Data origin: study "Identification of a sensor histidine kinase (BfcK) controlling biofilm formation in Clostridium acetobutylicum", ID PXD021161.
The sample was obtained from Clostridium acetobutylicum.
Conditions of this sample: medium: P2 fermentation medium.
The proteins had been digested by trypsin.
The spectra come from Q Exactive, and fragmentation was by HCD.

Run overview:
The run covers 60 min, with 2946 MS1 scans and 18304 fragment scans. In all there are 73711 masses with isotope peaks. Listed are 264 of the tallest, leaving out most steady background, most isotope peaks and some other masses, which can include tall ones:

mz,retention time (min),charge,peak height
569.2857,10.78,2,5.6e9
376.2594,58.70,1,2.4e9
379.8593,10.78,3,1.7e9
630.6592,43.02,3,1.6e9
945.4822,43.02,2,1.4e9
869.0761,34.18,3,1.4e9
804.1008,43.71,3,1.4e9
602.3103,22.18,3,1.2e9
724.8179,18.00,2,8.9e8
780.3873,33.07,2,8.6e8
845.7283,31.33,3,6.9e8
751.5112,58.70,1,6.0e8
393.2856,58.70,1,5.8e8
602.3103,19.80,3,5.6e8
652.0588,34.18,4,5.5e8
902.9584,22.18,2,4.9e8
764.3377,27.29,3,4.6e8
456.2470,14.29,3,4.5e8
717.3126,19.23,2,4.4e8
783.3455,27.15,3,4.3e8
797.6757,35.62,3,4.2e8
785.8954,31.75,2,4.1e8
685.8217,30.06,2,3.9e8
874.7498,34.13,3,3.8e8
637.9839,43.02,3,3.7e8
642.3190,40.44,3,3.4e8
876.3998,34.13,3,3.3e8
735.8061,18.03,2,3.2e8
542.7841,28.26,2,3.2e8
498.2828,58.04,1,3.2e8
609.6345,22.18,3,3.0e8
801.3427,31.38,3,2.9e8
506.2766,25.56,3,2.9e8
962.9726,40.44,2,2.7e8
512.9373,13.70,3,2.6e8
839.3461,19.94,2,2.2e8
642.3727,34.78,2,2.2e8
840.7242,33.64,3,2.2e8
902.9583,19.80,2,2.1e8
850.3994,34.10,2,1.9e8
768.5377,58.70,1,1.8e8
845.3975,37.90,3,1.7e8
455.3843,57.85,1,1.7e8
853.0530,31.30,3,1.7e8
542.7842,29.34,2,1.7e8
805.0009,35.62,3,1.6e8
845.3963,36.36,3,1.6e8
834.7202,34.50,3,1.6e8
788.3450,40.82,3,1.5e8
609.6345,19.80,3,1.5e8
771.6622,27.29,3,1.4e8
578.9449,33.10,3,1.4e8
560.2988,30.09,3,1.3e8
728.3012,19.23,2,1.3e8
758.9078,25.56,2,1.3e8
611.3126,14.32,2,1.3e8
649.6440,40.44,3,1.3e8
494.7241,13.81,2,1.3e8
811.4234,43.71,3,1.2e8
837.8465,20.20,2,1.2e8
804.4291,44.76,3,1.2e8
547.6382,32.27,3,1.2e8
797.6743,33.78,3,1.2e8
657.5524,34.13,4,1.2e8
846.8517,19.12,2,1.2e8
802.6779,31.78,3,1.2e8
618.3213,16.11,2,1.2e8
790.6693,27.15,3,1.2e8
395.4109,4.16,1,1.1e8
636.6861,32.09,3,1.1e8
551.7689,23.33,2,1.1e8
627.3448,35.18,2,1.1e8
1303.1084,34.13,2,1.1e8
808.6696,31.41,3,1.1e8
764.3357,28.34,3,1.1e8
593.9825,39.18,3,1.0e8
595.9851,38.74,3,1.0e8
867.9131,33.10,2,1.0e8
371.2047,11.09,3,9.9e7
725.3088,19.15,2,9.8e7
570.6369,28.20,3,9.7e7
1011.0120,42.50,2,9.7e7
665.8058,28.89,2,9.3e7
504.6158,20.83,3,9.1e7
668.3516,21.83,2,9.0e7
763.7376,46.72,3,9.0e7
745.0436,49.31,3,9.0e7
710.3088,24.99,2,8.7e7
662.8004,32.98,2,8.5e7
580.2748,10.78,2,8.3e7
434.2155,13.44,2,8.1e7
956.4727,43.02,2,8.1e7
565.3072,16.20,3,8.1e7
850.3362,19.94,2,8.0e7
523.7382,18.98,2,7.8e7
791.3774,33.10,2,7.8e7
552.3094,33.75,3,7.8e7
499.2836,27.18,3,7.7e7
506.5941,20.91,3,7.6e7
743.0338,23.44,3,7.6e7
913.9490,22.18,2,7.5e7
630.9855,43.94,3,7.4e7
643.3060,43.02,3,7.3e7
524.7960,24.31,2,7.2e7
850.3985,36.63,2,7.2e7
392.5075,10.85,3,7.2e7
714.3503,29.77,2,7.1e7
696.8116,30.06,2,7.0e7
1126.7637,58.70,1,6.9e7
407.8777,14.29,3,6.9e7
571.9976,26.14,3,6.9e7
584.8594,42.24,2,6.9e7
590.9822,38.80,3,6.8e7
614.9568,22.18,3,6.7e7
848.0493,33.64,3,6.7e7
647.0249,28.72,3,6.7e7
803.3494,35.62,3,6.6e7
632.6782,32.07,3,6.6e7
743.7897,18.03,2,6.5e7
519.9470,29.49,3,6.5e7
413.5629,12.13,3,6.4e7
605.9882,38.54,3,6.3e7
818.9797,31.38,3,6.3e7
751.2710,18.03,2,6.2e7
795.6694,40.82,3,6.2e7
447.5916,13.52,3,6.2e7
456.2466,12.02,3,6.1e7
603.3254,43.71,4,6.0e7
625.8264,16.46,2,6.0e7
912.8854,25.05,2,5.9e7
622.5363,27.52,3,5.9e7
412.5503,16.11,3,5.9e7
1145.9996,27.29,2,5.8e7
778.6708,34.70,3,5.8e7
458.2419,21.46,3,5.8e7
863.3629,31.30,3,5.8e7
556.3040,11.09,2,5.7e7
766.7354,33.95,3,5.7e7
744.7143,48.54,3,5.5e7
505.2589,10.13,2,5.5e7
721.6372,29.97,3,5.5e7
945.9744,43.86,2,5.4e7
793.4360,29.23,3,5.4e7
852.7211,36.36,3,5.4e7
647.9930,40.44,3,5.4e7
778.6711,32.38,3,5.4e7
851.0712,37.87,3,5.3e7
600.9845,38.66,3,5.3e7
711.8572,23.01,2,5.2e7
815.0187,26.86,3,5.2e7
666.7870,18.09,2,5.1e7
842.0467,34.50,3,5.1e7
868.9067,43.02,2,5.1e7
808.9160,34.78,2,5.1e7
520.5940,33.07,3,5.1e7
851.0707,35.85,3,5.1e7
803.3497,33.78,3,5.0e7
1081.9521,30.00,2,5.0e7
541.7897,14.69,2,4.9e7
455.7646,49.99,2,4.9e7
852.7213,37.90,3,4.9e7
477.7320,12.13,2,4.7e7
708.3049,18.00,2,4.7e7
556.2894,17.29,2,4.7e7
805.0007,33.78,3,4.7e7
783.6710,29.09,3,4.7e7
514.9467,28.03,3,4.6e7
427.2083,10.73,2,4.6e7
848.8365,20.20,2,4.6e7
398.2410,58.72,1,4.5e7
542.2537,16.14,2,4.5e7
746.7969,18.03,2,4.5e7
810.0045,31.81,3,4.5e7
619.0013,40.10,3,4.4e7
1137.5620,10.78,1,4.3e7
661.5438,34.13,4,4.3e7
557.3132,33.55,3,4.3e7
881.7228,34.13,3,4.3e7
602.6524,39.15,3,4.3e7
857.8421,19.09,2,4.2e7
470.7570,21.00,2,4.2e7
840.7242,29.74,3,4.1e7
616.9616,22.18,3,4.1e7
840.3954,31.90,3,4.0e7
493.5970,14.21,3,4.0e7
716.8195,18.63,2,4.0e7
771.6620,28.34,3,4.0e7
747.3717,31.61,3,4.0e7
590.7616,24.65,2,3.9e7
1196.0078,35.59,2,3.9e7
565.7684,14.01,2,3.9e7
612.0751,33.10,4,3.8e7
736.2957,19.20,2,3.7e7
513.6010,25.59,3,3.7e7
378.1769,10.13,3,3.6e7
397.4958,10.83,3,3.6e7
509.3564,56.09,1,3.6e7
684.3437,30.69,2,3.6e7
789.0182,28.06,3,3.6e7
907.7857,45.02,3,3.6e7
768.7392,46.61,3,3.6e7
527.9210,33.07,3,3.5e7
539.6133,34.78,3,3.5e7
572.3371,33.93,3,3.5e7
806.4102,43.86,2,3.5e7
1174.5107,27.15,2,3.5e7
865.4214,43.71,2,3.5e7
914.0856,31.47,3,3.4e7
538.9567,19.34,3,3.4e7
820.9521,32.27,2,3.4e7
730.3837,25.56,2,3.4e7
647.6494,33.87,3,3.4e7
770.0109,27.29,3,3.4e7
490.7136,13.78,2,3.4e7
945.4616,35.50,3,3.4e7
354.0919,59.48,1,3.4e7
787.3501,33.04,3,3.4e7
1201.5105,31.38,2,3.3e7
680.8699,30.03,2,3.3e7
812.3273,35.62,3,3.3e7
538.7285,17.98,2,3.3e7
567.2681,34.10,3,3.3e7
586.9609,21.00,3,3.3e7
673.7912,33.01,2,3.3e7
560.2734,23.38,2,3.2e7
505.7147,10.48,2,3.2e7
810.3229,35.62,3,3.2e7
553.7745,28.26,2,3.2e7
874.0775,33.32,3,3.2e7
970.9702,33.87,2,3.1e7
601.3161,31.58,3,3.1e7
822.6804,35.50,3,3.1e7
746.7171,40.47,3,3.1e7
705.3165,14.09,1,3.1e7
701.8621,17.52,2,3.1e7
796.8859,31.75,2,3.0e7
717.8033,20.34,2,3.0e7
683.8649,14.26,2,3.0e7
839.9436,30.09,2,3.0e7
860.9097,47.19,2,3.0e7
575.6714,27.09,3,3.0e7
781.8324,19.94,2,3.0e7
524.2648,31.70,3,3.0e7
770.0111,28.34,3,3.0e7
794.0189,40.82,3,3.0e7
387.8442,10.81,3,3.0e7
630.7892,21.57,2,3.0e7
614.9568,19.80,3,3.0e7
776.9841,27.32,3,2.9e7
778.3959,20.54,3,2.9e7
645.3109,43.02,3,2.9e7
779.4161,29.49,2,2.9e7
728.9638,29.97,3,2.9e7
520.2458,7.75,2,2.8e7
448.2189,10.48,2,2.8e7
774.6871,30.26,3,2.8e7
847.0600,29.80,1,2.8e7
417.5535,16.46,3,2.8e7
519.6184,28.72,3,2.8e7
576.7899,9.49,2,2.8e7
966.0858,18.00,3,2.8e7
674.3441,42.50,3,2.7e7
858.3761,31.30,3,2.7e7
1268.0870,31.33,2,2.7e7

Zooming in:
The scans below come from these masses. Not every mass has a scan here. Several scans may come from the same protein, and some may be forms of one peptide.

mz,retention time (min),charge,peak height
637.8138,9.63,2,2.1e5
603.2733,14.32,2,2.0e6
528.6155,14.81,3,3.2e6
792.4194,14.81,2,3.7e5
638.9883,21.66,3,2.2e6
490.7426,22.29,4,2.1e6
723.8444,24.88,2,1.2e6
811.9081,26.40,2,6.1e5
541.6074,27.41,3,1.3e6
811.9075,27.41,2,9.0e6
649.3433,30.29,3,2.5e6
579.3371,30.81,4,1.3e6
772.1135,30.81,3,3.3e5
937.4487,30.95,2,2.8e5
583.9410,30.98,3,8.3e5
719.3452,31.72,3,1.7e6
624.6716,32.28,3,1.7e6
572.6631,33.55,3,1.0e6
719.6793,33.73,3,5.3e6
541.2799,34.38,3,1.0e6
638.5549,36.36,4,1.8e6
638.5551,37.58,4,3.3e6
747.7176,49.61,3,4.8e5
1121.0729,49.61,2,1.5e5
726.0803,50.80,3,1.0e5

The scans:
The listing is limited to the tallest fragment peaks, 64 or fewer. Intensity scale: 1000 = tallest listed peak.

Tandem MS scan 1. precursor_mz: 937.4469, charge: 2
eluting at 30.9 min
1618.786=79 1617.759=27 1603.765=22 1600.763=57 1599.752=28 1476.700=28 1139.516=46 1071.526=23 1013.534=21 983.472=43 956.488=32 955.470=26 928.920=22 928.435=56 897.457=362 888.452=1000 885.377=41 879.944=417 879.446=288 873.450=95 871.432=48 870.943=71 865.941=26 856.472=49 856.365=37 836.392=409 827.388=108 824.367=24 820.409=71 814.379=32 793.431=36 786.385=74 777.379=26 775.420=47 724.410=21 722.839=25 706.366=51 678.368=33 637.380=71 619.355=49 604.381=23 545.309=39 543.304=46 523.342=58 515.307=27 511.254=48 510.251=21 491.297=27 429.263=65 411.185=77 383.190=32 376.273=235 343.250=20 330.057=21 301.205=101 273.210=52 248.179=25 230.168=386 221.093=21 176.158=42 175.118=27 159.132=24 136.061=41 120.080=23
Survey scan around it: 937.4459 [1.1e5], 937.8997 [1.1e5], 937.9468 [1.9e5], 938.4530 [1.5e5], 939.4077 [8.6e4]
Fragment assignments: F immonium 120.08, tag ion 230.17, a(1) 273.21, b(1) 301.21, y(1) 376.27, b(2) 429.26, a(3) 515.31, y(2) 523.34, b(3) 543.30, y(3) 637.38, a(4) 678.37, b(4) 706.37, y(4) 724.41, y(5)-H3PO4 793.43, b(5) 820.41, p-H3PO4 2+ 888.45, p-H2O 2+ 928.44, p-NH3 2+ 928.92, a(6) 955.47, y(6)-H3PO4 956.49, b(6) 983.47, b(8)-H3PO4 1139.52
Peptide candidates:
  [TMT6plex]-AQNYNYS[Phospho]SNFK[TMT6plex], very likely, 95%
  [TMT6plex]-AQNYNYSS[Phospho]NFK[TMT6plex], long shot, 5%
These differ only in where the modification sits.
Protein: Predicted inactivated Zn-dependent peptidase, PMBA ortholog (CA_C1829, Q97I25)

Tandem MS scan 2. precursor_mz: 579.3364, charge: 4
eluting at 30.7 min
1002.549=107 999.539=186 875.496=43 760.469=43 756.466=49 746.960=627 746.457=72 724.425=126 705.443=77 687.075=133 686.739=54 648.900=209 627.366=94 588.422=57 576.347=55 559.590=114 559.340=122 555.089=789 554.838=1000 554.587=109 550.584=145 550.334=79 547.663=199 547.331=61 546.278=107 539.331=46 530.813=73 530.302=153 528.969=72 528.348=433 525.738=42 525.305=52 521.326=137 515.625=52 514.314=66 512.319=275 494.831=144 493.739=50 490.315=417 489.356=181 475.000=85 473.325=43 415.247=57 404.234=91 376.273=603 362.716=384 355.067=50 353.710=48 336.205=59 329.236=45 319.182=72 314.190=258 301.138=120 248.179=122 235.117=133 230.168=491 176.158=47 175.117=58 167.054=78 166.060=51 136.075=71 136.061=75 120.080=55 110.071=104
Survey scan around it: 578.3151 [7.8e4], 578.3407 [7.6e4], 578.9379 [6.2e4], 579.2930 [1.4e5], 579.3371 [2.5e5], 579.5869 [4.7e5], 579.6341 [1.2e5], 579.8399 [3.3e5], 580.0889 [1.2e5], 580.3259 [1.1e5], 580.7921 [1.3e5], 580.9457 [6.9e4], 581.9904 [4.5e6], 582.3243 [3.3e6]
Fragment assignments: H immonium 110.07, tag ion 230.17, internal PH 235.12, y(3) 2+ 314.19, y(4) 2+ 362.72, y(1) 376.27, y(5)-H3PO4 2+ 404.23, b(2) 415.25, y(2) 490.32, b(3) 514.31, b(6) 2+ 528.35, p-H3PO4 4+ 554.84, p-H3PO4 4+ isotope 555.09, y(3) 627.37, b(9) 2+ 648.90, b(10) 2+ 705.44, y(4) 724.43, b(11)-H3PO4 2+ 746.96
Peptide candidates:
  [TMT6plex]-GQVLAK[TMT6plex]PGSIT[Phospho]PHNK[TMT6plex], near certain, 99%
Protein: Elongation factor Tu (tuf, Q97EH5)

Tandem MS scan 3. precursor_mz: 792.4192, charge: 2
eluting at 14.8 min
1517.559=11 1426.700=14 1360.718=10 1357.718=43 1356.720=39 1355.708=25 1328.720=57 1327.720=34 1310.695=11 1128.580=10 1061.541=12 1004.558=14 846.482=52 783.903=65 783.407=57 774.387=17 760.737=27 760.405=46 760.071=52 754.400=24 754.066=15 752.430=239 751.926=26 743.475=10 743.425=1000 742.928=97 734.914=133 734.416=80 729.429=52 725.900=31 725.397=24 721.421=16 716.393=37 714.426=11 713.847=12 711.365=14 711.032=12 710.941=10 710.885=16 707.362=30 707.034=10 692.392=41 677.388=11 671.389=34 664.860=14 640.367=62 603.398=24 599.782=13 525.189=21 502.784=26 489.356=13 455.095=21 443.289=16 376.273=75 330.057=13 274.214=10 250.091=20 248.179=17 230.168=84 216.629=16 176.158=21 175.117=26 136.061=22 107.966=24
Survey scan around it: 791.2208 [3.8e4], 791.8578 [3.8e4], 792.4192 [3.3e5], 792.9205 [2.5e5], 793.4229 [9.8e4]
Fragment assignments: tag ion 230.17, y(1) 376.27, b(2) 443.29, y(2) 489.36, y(3) 603.40, b(4)-H3PO4 640.37, y(4)-H2O 714.43, p-H3PO4 2+ 743.43, p-H2O 2+ 783.41, p-NH3 2+ 783.90, y(5) 846.48
Peptide candidates:
  [TMT6plex]-GRNT[Phospho]NENIK[TMT6plex], near certain, 99%
Protein: Acetyl-coenzyme A carboxylase carboxyl transferase subunit alpha (accA, Q97DB2)

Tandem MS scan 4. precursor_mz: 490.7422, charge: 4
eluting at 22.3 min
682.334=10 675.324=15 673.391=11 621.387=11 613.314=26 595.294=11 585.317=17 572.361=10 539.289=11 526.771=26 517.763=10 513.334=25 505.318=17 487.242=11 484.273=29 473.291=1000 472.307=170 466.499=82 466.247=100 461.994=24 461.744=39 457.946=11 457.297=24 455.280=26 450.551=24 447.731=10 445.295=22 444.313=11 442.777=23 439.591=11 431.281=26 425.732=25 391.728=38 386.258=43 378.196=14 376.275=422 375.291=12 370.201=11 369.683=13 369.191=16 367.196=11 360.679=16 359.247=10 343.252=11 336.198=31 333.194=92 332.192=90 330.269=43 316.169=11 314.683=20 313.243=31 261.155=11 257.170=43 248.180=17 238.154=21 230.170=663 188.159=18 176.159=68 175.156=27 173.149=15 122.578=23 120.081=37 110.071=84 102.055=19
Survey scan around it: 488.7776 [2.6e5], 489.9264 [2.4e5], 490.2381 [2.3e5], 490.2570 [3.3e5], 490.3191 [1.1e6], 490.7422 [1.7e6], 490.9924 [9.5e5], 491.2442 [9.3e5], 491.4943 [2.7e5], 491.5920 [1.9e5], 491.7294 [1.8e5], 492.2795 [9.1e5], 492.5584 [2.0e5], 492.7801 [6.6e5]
Fragment assignments: E immonium 102.06, H immonium 110.07, F immonium 120.08, tag ion 230.17, y(2) 2+ 257.17, y(3) 2+ 314.68, b(1) 343.25, y(1)-NH3 359.25, y(4)-H2O 2+ 370.20, y(1) 376.28, y(5) 2+ 447.73, b(2) 457.30, p-H3PO4 4+ 466.25, p-H3PO4 4+ isotope 466.50, y(2) 513.33, y(7)-H2O 2+ 517.76, y(7) 2+ 526.77, y(8) 2+ 595.29, b(4)-H3PO4 673.39, b(10)-H3PO4 2+ 675.32
Peptide candidates:
  [TMT6plex]-LNFS[Phospho]HGTHEDHK[TMT6plex], toss-up, 55%
  [TMT6plex]-LNFSHGT[Phospho]HEDHK[TMT6plex], toss-up, 40%
These differ only in where the modification sits.
Protein: Pyruvate kinase (pykA, Q97K83)

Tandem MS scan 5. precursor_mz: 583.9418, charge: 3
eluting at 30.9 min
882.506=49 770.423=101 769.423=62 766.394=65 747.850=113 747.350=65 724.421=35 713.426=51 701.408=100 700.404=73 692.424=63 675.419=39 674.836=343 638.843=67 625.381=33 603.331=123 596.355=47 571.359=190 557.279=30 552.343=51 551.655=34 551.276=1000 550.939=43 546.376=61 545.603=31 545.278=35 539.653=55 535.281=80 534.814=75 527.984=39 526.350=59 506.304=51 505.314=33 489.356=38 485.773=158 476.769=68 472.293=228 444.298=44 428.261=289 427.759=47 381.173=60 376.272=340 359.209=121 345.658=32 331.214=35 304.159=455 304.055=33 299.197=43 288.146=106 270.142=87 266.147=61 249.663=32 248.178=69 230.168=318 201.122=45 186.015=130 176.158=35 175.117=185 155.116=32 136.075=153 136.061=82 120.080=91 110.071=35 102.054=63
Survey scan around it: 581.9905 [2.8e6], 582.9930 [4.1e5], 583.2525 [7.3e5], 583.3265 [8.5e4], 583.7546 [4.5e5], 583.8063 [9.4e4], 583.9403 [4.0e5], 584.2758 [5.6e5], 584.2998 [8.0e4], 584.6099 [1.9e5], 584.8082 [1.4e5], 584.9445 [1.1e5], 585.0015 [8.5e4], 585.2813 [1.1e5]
Fragment assignments: E immonium 102.05, Y immonium 136.08, y(1) 175.12, tag ion 230.17, y(4) 2+ 288.15, y(2) 304.16, a(1) 331.21, y(5) 2+ 345.66, b(1) 359.21, a(2) 444.30, b(2) 472.29, p-H3PO4 3+ 551.28, y(4)-H2O 557.28, b(3) 603.33, b(9)-H3PO4 2+ 674.84, b(4) 766.39
Peptide candidates:
  [TMT6plex]-EIMYIT[Phospho]DRDER, very likely, 90%
Protein: Polyribonucleotide nucleotidyltransferase (pnp, Q97I45)

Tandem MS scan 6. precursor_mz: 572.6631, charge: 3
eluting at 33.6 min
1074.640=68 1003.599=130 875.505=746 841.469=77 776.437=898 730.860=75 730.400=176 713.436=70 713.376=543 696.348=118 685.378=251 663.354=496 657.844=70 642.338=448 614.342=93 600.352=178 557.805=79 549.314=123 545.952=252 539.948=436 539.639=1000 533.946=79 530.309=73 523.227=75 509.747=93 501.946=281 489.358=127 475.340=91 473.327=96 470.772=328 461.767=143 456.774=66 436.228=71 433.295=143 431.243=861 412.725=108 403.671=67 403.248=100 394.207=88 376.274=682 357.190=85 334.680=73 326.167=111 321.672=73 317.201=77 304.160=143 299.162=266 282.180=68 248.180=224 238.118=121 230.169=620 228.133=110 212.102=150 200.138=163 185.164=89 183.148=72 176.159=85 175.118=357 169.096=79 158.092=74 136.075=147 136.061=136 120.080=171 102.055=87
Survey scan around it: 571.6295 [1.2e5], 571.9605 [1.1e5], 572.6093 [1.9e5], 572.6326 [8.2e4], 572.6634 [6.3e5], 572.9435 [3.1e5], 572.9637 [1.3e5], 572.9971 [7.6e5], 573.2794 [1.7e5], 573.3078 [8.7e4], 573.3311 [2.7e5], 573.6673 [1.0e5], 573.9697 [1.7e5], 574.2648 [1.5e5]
Fragment assignments: F immonium 120.08, y(1)-NH3 158.09, y(1) 175.12, tag ion 230.17, b(6)-NH3 2+ 412.73, y(3) 436.23, b(7)-H2O 2+ 461.77, b(7) 2+ 470.77, y(4) 549.31, y(5) 663.35, y(6) 776.44, b(6) 841.47, y(7) 875.51
Peptide candidates:
  SNPNAK[TMT6plex]VINLNFR, near certain, 99%
Protein: Enzyme of ILVE/PABC family (Branched-chain amino acid aminotransferase/4-amino-4-deoxychorismate lyase) (CA_C2226, Q97GY9)

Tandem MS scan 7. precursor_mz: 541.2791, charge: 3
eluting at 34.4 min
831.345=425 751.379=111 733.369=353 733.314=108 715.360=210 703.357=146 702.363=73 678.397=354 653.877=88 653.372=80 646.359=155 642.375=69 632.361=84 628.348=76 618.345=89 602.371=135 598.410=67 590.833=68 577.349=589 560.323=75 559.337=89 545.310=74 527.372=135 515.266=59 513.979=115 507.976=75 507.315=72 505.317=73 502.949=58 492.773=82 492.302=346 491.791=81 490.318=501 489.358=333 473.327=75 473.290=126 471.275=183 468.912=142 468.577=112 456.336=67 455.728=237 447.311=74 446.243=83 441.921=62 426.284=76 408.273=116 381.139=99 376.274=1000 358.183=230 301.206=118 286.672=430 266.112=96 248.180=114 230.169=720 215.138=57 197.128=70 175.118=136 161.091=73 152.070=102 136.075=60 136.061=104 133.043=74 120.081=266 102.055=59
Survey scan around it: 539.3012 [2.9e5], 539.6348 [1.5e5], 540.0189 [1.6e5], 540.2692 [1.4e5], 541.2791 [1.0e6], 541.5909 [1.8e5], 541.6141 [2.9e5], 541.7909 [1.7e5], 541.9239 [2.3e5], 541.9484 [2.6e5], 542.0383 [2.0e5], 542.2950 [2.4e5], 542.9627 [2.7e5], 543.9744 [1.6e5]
Fragment assignments: F immonium 120.08, tag ion 230.17, b(1) 301.21, y(1) 376.27, b(3)-H3PO4 471.28, y(2)-NH3 473.29, y(2) 490.32, y(3)-H2O 559.34, y(3)-NH3 560.32, y(3) 577.35, b(4)-H3PO4 618.35, y(4) 678.40, b(5)-H3PO4 733.37, b(5) 831.35
Peptide candidates:
  [TMT6plex]-AS[Phospho]TFDLTSNK[TMT6plex], toss-up, 55%
  [TMT6plex]-AST[Phospho]FDLTSNK[TMT6plex], toss-up, 45%
These differ only in where the modification sits.
Protein: Membrane associated methyl-accepting chemotaxis protein (CA_C2803, Q97FD7)

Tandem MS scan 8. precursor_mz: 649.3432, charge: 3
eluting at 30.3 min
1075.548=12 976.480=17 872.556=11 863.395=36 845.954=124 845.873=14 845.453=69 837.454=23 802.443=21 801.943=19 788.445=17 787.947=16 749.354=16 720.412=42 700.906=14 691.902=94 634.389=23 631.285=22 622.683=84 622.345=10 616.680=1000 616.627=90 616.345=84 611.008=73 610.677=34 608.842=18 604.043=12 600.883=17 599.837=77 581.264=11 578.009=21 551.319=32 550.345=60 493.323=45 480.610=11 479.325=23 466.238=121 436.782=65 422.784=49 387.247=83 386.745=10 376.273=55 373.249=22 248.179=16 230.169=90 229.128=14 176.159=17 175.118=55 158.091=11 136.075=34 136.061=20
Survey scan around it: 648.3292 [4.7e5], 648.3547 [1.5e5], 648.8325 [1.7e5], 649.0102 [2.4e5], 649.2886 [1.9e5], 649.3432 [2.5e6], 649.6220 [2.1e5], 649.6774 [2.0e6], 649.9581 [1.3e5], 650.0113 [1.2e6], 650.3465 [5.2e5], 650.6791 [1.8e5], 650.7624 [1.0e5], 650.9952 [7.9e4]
Fragment assignments: Y immonium 136.08, y(1)-NH3 158.09, y(1) 175.12, y(2)-NH3 229.13, tag ion 230.17, b(3) 2+ 387.25, b(4) 2+ 436.78, y(4) 466.24, b(5) 2+ 493.32, b(6) 2+ 550.35, y(5) 581.26, p-H3PO4 3+ 616.68, b(8)-H3PO4 2+ 634.39, b(9)-H3PO4 2+ 691.90, b(10)-H3PO4 2+ 720.41, y(7)-H3PO4 749.35, b(11)-H3PO4 2+ 801.94, b(11)-H3PO4 2+ isotope 802.44, b(12)-H3PO4 2+ 837.45, y(8)-H3PO4 863.40, b(4) 872.56, y(9)-H3PO4 976.48, y(10)-H3PO4 1075.55
Peptide candidates:
  [TMT6plex]-K[TMT6plex]GEVINVS[Phospho]DGYAR, near certain, 99%
Protein: Large ribosomal subunit protein bL9 (rplI, Q97CX9)

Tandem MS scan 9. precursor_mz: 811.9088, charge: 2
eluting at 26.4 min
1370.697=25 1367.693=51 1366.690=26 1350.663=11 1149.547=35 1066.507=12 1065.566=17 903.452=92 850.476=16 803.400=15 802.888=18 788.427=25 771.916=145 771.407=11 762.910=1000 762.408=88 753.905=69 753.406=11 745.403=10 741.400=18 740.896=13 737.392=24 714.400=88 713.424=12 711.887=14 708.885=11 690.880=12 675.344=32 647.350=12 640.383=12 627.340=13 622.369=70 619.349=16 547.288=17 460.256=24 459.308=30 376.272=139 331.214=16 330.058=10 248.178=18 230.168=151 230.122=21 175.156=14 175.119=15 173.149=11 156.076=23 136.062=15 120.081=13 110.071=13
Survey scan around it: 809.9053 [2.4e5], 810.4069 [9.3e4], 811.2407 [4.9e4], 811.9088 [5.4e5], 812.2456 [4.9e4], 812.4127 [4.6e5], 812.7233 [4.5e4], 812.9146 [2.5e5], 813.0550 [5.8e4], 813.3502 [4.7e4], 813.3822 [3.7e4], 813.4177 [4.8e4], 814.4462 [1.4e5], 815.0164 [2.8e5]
Fragment assignments: tag ion 230.17, b(1) 331.21, y(1) 376.27, y(2)-H3PO4 459.31, b(2) 460.26, b(3) 547.29, y(3)-H3PO4 622.37, a(4) 647.35, b(4) 675.34, y(4)-H3PO4 737.39, p-H3PO4 2+ 762.91, b(5)-NH3 771.41, b(5) 788.43, p-H2O 2+ 802.89, y(5)-H3PO4 850.48, b(6) 903.45, y(7)-H3PO4 1065.57, b(7) 1066.51, b(8)-H3PO4 1149.55
Peptide candidates:
  [TMT6plex]-TESQIDYT[Phospho]K[TMT6plex], near certain, 99%
Protein: Pyruvate kinase (pykA, Q97K83)

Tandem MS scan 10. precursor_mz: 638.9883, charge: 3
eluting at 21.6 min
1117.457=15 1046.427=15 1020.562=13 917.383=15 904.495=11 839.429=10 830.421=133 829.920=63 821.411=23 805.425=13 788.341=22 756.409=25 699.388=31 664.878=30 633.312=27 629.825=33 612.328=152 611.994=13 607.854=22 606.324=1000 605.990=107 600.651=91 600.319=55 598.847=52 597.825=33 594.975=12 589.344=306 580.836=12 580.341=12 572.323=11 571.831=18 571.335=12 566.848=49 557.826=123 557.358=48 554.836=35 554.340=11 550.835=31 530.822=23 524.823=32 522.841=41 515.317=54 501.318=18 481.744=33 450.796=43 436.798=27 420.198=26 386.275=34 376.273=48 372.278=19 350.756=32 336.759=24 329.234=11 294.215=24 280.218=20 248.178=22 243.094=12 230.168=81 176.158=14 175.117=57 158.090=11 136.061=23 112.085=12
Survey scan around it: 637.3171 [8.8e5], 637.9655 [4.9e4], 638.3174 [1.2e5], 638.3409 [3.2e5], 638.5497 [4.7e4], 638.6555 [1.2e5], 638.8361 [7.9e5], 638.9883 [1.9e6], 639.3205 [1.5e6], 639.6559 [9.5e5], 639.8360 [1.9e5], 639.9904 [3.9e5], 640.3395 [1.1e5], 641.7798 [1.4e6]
Fragment assignments: R-NH3 immonium 112.09, y(1)-NH3 158.09, y(1) 175.12, tag ion 230.17, b(1) 2+ 294.22, b(2) 2+ 350.76, b(3) 2+ 386.28, y(3) 420.20, b(4) 2+ 450.80, b(5) 2+ 515.32, b(6) 2+ 550.84, b(7)-H2O 2+ 598.85, p-H3PO4 3+ 606.32, b(7) 2+ 607.85, p-NH3 3+ 633.31, b(8) 2+ 664.88, b(9)-H3PO4 2+ 699.39, b(10)-H3PO4 2+ 756.41, y(7)-H3PO4 788.34, y(8)-H3PO4 917.38, y(9)-H3PO4 1046.43, y(10)-H3PO4 1117.46
Peptide candidates:
  [TMT6plex]-K[TMT6plex]LAEEANNS[Phospho]NMR, near certain, 99%
Protein: Large ribosomal subunit protein bL9 (rplI, Q97CX9)

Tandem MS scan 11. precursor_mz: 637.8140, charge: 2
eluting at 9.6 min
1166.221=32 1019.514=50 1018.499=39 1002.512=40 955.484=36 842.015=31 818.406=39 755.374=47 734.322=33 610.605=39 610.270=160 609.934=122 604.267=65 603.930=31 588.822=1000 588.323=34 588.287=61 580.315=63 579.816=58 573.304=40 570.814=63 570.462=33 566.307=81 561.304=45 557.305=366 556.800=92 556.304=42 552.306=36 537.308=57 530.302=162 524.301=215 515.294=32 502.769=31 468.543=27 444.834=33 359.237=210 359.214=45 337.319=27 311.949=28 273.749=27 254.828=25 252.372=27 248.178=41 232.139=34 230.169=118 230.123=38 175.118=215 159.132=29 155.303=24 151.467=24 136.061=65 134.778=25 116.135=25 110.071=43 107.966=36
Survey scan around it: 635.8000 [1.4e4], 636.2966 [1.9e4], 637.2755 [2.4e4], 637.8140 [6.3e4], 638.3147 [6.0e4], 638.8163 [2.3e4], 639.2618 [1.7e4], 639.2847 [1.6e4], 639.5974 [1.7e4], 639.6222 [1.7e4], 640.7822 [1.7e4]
Fragment assignments: no assignments
Peptide candidates: unknown

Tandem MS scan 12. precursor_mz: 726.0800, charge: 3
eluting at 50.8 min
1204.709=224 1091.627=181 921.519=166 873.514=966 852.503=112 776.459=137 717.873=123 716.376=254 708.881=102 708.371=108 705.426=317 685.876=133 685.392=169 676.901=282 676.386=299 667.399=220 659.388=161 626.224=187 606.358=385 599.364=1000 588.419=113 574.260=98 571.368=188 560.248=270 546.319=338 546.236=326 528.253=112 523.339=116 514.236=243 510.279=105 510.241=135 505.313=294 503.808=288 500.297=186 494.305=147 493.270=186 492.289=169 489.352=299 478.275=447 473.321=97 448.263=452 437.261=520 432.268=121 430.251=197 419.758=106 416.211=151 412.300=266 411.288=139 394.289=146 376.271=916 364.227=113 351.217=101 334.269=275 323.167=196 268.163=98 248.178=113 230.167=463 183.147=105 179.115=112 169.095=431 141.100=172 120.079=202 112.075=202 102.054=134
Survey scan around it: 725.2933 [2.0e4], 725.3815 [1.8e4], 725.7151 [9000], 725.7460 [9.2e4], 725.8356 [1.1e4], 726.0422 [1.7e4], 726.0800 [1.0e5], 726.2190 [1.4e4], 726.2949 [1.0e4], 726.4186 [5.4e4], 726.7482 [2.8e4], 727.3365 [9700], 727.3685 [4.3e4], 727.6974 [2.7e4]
Fragment assignments: E immonium 102.05, tag ion 230.17, internal GLP 268.16, y(1) 376.27, y(6) 2+ 437.26, b(3) 500.30, y(2) 505.31, a(4) 571.37, b(4) 599.36, y(3) 606.36, y(4) 705.43, y(5) 776.46, b(7) 852.50, y(6) 873.51, b(8)-H3PO4 921.52, b(10)-H3PO4 1091.63, b(11)-H3PO4 1204.71
Peptide candidates:
  [TMT6plex]-GVNVPGVS[Phospho]IGLPAVTEK[TMT6plex] via the M+1 peak, near certain, 99%
Protein: Pyruvate kinase (pykA, Q97K83)

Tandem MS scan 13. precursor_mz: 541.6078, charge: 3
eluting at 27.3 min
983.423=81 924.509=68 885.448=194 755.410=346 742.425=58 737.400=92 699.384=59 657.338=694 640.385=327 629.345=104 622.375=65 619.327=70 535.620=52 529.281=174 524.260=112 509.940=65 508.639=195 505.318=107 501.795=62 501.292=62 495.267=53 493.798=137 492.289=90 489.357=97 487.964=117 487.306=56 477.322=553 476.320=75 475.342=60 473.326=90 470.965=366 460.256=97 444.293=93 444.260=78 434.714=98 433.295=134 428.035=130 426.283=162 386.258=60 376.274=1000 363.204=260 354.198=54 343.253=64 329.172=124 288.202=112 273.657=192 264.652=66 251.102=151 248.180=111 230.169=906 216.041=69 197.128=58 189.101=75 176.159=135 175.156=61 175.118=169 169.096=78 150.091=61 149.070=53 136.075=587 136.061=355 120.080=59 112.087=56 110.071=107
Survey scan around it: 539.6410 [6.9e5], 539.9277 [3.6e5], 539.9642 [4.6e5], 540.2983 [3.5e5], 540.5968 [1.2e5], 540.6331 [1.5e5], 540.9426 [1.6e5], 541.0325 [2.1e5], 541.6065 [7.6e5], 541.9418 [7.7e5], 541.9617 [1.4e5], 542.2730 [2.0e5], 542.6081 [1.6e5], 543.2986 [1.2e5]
Fragment assignments: Y immonium 136.08, tag ion 230.17, y(1) 376.27, b(2) 460.26, y(2) 477.32, b(3)-H3PO4 529.28, y(3)-H2O 622.38, y(3) 640.39, b(4)-H3PO4 657.34, y(4)-H2O 737.40, y(4) 755.41, b(6)-H3PO4 885.45, b(6) 983.42
Peptide candidates:
  [TMT6plex]-TES[Phospho]QIDYTK[TMT6plex], very likely, 95%
Protein: Pyruvate kinase (pykA, Q97K83)

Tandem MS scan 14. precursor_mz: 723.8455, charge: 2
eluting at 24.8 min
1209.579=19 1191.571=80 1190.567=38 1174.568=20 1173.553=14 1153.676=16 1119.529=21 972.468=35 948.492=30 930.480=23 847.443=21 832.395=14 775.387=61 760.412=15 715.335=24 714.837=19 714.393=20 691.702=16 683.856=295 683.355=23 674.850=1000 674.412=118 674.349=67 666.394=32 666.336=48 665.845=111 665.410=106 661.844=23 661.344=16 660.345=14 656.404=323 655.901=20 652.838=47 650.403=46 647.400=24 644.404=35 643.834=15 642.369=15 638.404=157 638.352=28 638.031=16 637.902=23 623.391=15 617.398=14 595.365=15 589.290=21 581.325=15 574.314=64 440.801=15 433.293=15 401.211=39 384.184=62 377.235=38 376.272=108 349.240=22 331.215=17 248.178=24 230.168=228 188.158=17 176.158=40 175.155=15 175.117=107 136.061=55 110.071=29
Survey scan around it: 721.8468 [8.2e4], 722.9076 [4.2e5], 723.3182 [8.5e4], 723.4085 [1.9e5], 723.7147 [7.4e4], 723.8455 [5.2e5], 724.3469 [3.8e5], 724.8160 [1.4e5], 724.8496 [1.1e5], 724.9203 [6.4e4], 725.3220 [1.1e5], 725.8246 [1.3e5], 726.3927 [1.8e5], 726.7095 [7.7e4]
Fragment assignments: y(1) 175.12, tag ion 230.17, a(1) 349.24, b(1) 377.24, y(3)-NH3 384.18, y(3) 401.21, b(4)-H3PO4 574.31, y(5) 589.29, b(5)-H3PO4 661.34, p-H3PO4 2+ 674.85, p-H2O 2+ 714.84, p-H2O 2+ isotope 715.34, b(6)-H3PO4 760.41, y(7) 775.39, b(7)-H3PO4 847.44, b(8)-H3PO4 948.49, y(10)-H3PO4 972.47
Peptide candidates:
  [TMT6plex]-FGGT[Phospho]SVSTPER, near certain, 98%
Protein: Aspartokinase (dapG, Q97I43)

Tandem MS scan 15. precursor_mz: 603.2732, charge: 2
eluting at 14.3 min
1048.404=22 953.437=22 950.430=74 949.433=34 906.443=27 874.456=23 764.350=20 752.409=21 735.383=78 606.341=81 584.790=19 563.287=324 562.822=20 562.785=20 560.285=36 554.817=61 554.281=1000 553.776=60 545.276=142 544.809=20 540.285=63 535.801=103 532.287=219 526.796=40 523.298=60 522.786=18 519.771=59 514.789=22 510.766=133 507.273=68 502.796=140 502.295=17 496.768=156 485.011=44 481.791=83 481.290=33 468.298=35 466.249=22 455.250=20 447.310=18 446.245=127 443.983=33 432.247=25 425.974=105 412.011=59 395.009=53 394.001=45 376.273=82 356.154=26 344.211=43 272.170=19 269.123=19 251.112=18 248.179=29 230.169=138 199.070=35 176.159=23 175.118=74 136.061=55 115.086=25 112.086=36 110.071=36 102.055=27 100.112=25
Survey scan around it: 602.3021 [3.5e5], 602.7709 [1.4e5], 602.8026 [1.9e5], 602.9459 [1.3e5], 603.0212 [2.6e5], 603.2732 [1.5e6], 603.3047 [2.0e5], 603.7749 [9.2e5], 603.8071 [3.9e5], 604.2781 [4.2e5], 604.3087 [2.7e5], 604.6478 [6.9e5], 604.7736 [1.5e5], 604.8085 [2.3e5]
Fragment assignments: E immonium 102.06, R-NH3 immonium 112.09, tag ion 230.17, b(1) 344.21, b(5) 2+ 446.25, b(2) 507.27, b(6) 2+ 510.77, p-H3PO4 2+ 554.28, b(3) 606.34, b(4) 735.38, y(6)-H3PO4 764.35, b(5)-NH3 874.46
Peptide candidates:
  [TMT6plex]-NYVERES[Phospho], near certain, 99%
Protein: ATP phosphoribosyltransferase (hisG, Q97KI3)

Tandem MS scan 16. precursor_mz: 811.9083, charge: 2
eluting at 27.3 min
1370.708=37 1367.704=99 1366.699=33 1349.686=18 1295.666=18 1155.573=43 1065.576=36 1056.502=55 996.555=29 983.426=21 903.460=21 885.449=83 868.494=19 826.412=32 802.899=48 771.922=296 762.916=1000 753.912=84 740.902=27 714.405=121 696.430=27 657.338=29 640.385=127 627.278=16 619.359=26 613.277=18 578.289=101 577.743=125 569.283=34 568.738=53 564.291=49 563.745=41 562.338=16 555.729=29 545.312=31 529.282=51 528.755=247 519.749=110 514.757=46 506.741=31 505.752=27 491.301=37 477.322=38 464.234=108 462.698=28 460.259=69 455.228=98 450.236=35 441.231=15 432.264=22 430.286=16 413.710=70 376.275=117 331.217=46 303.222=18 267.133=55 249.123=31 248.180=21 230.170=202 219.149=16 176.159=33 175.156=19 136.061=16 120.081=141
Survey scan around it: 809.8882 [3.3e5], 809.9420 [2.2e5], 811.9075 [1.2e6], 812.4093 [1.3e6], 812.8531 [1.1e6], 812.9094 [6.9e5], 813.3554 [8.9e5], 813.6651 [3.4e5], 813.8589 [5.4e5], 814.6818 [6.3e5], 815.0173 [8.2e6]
Same neutral mass as scan 13, at another charge and at about the same time. The peaks in common include that scan's b(2), b(6), y(1), y(2) and y(3).
Fragment assignments: tag ion 230.17, a(1) 303.22, b(1) 331.22, y(1) 376.28, a(2) 432.26, b(2) 460.26, y(2) 477.32, b(3)-H3PO4 529.28, y(3) 640.39, b(4)-H3PO4 657.34, p-H3PO4 2+ 762.92, p-H2O 2+ 802.90, y(5) 868.49, b(6)-H3PO4 885.45, b(6) 983.43, y(6) 996.56, y(7)-H3PO4 1065.58
Peptide candidates:
  [TMT6plex]-TES[Phospho]QIDYTK[TMT6plex], near certain, 99%
Protein: Pyruvate kinase (pykA, Q97K83)

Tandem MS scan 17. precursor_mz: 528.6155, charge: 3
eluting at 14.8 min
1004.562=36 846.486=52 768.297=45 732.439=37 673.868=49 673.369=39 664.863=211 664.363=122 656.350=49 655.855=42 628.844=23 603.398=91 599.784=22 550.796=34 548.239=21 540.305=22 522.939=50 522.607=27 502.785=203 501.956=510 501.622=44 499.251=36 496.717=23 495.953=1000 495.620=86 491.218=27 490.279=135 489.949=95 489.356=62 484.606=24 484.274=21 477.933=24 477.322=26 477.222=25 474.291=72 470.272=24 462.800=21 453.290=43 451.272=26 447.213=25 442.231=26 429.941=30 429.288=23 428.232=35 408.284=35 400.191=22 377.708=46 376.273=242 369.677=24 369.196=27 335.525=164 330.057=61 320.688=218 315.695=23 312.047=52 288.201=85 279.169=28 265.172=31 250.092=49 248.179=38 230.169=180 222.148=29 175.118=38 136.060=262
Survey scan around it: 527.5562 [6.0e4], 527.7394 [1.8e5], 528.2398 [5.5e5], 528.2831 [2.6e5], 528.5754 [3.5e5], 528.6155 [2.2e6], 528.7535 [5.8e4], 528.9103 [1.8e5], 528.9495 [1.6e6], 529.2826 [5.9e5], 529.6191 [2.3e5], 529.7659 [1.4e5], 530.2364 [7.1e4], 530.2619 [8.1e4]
Same neutral mass as scan 3, at another charge and at about the same time. The peaks in common include scan 3's y(1), y(2), y(3) and y(5).
Fragment assignments: b(2) 2+ 222.15, tag ion 230.17, b(3) 2+ 279.17, b(4)-H3PO4 2+ 320.69, b(4) 2+ 369.68, y(1) 376.27, b(5)-H3PO4 2+ 377.71, b(6)-H3PO4 2+ 442.23, y(2) 489.36, b(6) 2+ 491.22, p-H3PO4 3+ 495.95, b(7)-H3PO4 2+ 499.25, p-H2O 3+ 522.61, p-NH3 3+ 522.94, b(3)-NH3 540.31, b(7) 2+ 548.24, y(3) 603.40, y(4) 732.44, y(5) 846.49
Peptide candidates:
  [TMT6plex]-GRNT[Phospho]NENIK[TMT6plex], near certain, 99%
Protein: Acetyl-coenzyme A carboxylase carboxyl transferase subunit alpha (accA, Q97DB2)

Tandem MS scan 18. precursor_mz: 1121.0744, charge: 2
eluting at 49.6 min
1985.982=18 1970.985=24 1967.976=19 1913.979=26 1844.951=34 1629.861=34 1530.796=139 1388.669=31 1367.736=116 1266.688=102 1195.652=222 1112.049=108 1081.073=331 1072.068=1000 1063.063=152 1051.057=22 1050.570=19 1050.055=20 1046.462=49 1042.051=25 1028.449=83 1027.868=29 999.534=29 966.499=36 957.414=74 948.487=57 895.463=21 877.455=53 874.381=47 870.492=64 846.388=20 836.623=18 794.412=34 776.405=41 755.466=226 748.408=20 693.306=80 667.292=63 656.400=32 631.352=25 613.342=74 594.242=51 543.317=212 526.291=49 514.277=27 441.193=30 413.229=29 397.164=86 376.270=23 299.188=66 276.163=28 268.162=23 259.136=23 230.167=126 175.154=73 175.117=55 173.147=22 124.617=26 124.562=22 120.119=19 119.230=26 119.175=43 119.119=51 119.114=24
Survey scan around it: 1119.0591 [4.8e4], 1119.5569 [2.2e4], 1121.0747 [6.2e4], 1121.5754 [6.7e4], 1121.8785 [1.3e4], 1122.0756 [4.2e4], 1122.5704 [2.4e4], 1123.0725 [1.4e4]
Fragment assignments: y(1) 175.12, tag ion 230.17, y(2)-NH3 259.14, internal APV 268.16, y(2) 276.16, b(1) 397.16, b(2)-H3PO4 413.23, internal PVED 441.19, b(3)-H3PO4 514.28, y(5)-NH3 526.29, y(5) 543.32, b(3)-H2O 594.24, b(4)-H3PO4 613.34, y(6) 656.40, b(4)-H2O 693.31, y(7) 755.47, b(5)-H3PO4 776.41, a(5) 846.39, y(8) 870.49, b(5) 874.38, b(6)-H3PO4 877.46, b(7)-H3PO4 948.49, b(6)-H2O 957.41, y(9) 999.53, b(7)-H2O 1028.45, b(7) 1046.46, p-H3PO4 2+ 1072.07, p-H2O 2+ 1112.05, y(11) 1195.65, y(12) 1266.69, y(13) 1367.74, b(11)-H3PO4 1388.67, y(14) 1530.80, y(15) 1629.86, y(17) 1844.95
Peptide candidates:
  [TMT6plex]-S[Phospho]NTVYTAPVEDVLPGITR, near certain, 99%
Protein: Enzyme of ILVE/PABC family (Branched-chain amino acid aminotransferase/4-amino-4-deoxychorismate lyase) (CA_C2226, Q97GY9)

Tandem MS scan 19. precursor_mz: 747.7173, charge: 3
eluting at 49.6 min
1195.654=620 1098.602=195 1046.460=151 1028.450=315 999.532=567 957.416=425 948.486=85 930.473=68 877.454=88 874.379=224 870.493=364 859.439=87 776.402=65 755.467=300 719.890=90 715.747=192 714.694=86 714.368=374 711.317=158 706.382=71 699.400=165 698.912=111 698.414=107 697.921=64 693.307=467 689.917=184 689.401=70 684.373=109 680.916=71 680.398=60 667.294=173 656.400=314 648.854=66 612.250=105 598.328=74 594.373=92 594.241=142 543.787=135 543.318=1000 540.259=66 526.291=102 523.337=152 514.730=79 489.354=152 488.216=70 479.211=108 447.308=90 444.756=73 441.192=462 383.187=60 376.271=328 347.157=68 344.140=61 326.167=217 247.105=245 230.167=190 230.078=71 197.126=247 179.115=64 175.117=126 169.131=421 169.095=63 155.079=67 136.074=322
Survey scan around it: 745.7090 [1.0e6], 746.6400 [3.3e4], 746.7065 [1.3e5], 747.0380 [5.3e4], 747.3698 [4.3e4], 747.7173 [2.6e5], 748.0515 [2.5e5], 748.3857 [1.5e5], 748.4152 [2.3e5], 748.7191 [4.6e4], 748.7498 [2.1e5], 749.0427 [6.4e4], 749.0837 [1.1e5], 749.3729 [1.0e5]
Same neutral mass as scan 18, at another charge and at about the same time. The peaks in common include that scan's b(7), y(1), y(5), y(6), y(7), y(8), y(9) and y(11).
Fragment assignments: Y immonium 136.07, internal PG 155.08, internal AP 169.10, internal PV-CO 169.13, y(1) 175.12, internal PV 197.13, tag ion 230.17, internal PVE 326.17, internal VED 344.14, internal PVED 441.19, y(5)-NH3 526.29, internal PVEDV 540.26, y(5) 543.32, b(3)-H2O 594.24, y(11) 2+ 598.33, b(3) 612.25, y(6) 656.40, y(13) 2+ 684.37, b(4)-H2O 693.31, b(4) 711.32, y(7) 755.47, b(5)-H3PO4 776.40, y(8) 870.49, b(5) 874.38, b(6)-H3PO4 877.45, b(7)-H3PO4 948.49, b(6)-H2O 957.42, y(9) 999.53, b(7)-H2O 1028.45, b(7) 1046.46, y(10) 1098.60, y(11) 1195.65
Peptide candidates:
  [TMT6plex]-S[Phospho]NTVYTAPVEDVLPGITR, near certain, 98%
Protein: Enzyme of ILVE/PABC family (Branched-chain amino acid aminotransferase/4-amino-4-deoxychorismate lyase) (CA_C2226, Q97GY9)

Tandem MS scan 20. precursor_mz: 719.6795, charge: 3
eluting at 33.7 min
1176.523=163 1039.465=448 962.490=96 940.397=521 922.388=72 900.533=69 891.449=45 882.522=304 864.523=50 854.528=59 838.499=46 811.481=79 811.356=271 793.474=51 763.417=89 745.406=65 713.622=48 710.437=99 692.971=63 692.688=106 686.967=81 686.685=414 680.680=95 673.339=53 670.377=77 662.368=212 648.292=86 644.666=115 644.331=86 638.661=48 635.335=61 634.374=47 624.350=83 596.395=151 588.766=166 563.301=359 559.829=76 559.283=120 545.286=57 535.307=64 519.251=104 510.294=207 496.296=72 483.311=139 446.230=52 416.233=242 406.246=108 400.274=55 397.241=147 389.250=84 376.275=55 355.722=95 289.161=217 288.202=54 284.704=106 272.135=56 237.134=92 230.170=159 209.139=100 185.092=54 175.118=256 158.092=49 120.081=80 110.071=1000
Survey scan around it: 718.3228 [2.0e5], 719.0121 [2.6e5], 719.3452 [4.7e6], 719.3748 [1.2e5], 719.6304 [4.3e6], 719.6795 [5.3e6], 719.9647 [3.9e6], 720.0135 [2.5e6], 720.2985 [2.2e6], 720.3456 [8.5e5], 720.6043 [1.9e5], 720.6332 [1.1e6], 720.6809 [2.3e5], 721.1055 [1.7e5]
Fragment assignments: H immonium 110.07, y(1)-NH3 158.09, y(1) 175.12, internal HV-CO 209.14, tag ion 230.17, internal HV 237.13, y(2)-NH3 272.14, y(2) 289.16, b(2) 400.27, b(3)-H3PO4 483.31, b(8)-H3PO4 2+ 510.29, y(4) 519.25, b(8) 2+ 559.28, b(9)-H3PO4 2+ 559.83, y(9) 2+ 588.77, b(4)-H3PO4 596.40, b(10)-H3PO4 2+ 624.35, y(5) 648.29, b(10) 2+ 673.34, p-H3PO4 3+ 686.69, b(5)-H3PO4 710.44, y(6) 811.36, b(6)-H3PO4 811.48, b(7)-H3PO4 882.52, b(6)-H2O 891.45, y(7)-H2O 922.39, y(7) 940.40, b(7)-H2O 962.49, y(8) 1039.47, y(9) 1176.52
Peptide candidates:
  [TMT6plex]-GIT[Phospho]INTAHVEYETENR via the M+1 peak, near certain, 99%
Protein: Elongation factor Tu (tuf, Q97EH5)

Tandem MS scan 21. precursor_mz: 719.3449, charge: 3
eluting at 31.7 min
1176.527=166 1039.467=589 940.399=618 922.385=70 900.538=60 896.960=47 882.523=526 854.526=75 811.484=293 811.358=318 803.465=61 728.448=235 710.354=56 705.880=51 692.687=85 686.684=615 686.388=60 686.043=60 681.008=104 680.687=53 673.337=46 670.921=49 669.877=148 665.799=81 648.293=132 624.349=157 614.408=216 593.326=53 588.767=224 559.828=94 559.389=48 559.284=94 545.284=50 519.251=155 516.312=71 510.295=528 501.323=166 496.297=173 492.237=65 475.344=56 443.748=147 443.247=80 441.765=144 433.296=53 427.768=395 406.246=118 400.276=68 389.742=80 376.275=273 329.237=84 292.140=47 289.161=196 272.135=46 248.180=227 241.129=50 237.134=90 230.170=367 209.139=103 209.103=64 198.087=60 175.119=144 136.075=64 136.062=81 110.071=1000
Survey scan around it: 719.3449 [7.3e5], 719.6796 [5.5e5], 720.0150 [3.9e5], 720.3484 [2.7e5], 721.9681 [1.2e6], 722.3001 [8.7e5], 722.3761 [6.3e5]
Fragment assignments: H immonium 110.07, Y immonium 136.08, y(1) 175.12, internal AH 209.10, internal HV-CO 209.14, tag ion 230.17, internal HV 237.13, y(2)-NH3 272.14, y(2) 289.16, b(2) 400.28, b(3) 501.32, b(8)-H3PO4 2+ 510.30, y(4) 519.25, b(8) 2+ 559.28, b(9)-H3PO4 2+ 559.83, y(9) 2+ 588.77, b(4) 614.41, b(10)-H3PO4 2+ 624.35, y(5) 648.29, y(11)-H3PO4 2+ 665.80, b(10) 2+ 673.34, p-H3PO4 3+ 686.68, b(11)-H3PO4 2+ 705.88, b(5) 728.45, y(6) 811.36, b(6)-H3PO4 811.48, b(7)-H3PO4 882.52, y(7)-H2O 922.39, y(7) 940.40, y(8) 1039.47, y(9) 1176.53
Peptide candidates:
  [TMT6plex]-GITINT[Phospho]AHVEYETENR, near certain, 99%
Protein: Elongation factor Tu (tuf, Q97EH5)

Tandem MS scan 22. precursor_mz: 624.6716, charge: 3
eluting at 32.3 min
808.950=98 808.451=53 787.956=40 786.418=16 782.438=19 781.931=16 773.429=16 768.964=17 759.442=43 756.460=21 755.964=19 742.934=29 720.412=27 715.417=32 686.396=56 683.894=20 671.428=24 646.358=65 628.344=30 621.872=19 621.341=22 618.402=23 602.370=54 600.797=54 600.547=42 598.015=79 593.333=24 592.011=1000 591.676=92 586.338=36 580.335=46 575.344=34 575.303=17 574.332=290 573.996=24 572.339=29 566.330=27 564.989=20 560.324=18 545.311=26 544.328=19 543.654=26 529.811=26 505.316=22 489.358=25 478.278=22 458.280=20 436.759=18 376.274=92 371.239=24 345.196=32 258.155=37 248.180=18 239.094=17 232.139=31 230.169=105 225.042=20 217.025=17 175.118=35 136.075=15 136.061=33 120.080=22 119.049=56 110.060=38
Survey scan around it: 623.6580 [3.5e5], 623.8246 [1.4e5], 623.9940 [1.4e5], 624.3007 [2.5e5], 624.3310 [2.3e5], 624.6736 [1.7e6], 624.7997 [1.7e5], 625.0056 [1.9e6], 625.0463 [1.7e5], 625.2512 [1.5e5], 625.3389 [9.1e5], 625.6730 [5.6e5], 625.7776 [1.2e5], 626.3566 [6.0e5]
Fragment assignments: Y immonium 136.08, tag ion 230.17, b(1) 345.20, y(1) 376.27, y(5) 2+ 436.76, b(2) 458.28, y(6)-H3PO4 2+ 478.28, y(2) 505.32, b(7)-H3PO4 2+ 529.81, p-H3PO4 3+ 592.01, y(3) 602.37, b(3) 621.34, y(10)-H3PO4 2+ 715.42, b(4) 720.41
Peptide candidates:
  [TMT6plex]-DIYVVT[Phospho]RNPEK[TMT6plex], near certain, 99%
Protein: Shikimate dehydrogenase (NADP(+)) (aro, Q97KM0)

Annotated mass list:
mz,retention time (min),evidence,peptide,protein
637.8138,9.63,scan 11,not assigned,-
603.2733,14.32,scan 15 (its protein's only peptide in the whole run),[TMT6plex]-NYVERES[Phospho],hisG (rests on one peptide)
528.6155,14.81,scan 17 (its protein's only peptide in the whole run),[TMT6plex]-GRNT[Phospho]NENIK[TMT6plex],accA (rests on one peptide)
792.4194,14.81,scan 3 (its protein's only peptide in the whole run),[TMT6plex]-GRNT[Phospho]NENIK[TMT6plex],accA (rests on one peptide)
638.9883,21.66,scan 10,[TMT6plex]-K[TMT6plex]LAEEANNS[Phospho]NMR,rplI
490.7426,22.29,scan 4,[TMT6plex]-LNFS[Phospho]HGTHEDHK[TMT6plex] (site uncertain),pykA
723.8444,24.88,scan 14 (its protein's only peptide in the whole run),[TMT6plex]-FGGT[Phospho]SVSTPER,dapG (rests on one peptide)
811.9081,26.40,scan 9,[TMT6plex]-TESQIDYT[Phospho]K[TMT6plex],pykA
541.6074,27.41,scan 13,[TMT6plex]-TES[Phospho]QIDYTK[TMT6plex],pykA
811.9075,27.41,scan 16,[TMT6plex]-TES[Phospho]QIDYTK[TMT6plex],pykA
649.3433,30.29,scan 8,[TMT6plex]-K[TMT6plex]GEVINVS[Phospho]DGYAR,rplI
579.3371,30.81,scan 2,[TMT6plex]-GQVLAK[TMT6plex]PGSIT[Phospho]PHNK[TMT6plex],tuf
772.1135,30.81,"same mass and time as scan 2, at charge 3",[TMT6plex]-GQVLAK[TMT6plex]PGSIT[Phospho]PHNK[TMT6plex],tuf
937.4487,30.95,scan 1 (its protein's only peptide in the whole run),[TMT6plex]-AQNYNYS[Phospho]SNFK[TMT6plex] (site uncertain),"Predicted inactivated Zn-dependent peptidase, PMBA ortholog (Q97I25) (rests on one peptide)"
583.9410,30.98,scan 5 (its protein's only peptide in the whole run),[TMT6plex]-EIMYIT[Phospho]DRDER,pnp (rests on one peptide)
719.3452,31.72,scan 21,[TMT6plex]-GITINT[Phospho]AHVEYETENR,tuf
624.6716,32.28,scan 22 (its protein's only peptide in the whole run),[TMT6plex]-DIYVVT[Phospho]RNPEK[TMT6plex],aro (rests on one peptide)
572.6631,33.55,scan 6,SNPNAK[TMT6plex]VINLNFR,Enzyme of ILVE/PABC family (Branched-chain amino acid aminotransferase/4-amino-4-deoxychorismate lyase) (Q97GY9)
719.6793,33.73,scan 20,[TMT6plex]-GIT[Phospho]INTAHVEYETENR via the M+1 peak,tuf
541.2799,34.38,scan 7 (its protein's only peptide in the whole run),[TMT6plex]-AS[Phospho]TFDLTSNK[TMT6plex] (site uncertain),Membrane associated methyl-accepting chemotaxis protein (Q97FD7) (rests on one peptide)
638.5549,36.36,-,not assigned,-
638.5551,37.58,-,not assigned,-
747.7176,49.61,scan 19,[TMT6plex]-S[Phospho]NTVYTAPVEDVLPGITR,Enzyme of ILVE/PABC family (Branched-chain amino acid aminotransferase/4-amino-4-deoxychorismate lyase) (Q97GY9)
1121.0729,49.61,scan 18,[TMT6plex]-S[Phospho]NTVYTAPVEDVLPGITR,Enzyme of ILVE/PABC family (Branched-chain amino acid aminotransferase/4-amino-4-deoxychorismate lyase) (Q97GY9)
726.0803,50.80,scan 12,[TMT6plex]-GVNVPGVS[Phospho]IGLPAVTEK[TMT6plex] via the M+1 peak,pykA

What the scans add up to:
- Scans 2, 20 and 21: 2 peptides of Elongation factor Tu (tuf, Q97EH5). These scans cover residues 60-75 and 293-307 of its 397 residues.
- Scans 4, 9, 12, 13 and 16: 3 peptides of Pyruvate kinase (pykA, Q97K83). These scans cover residues 33-44, 156-172 and 334-342 of its 472 residues.
- Scans 6, 18 and 19: 2 peptides of Enzyme of ILVE/PABC family (Branched-chain amino acid aminotransferase/4-amino-4-deoxychorismate lyase) (CA_C2226, Q97GY9). These scans cover residues 134-146 and 183-200 of its 280 residues.
- Scans 8 and 10: 2 peptides of Large ribosomal subunit protein bL9 (rplI, Q97CX9). These scans cover residues 15-27 and 34-45 of its 147 residues.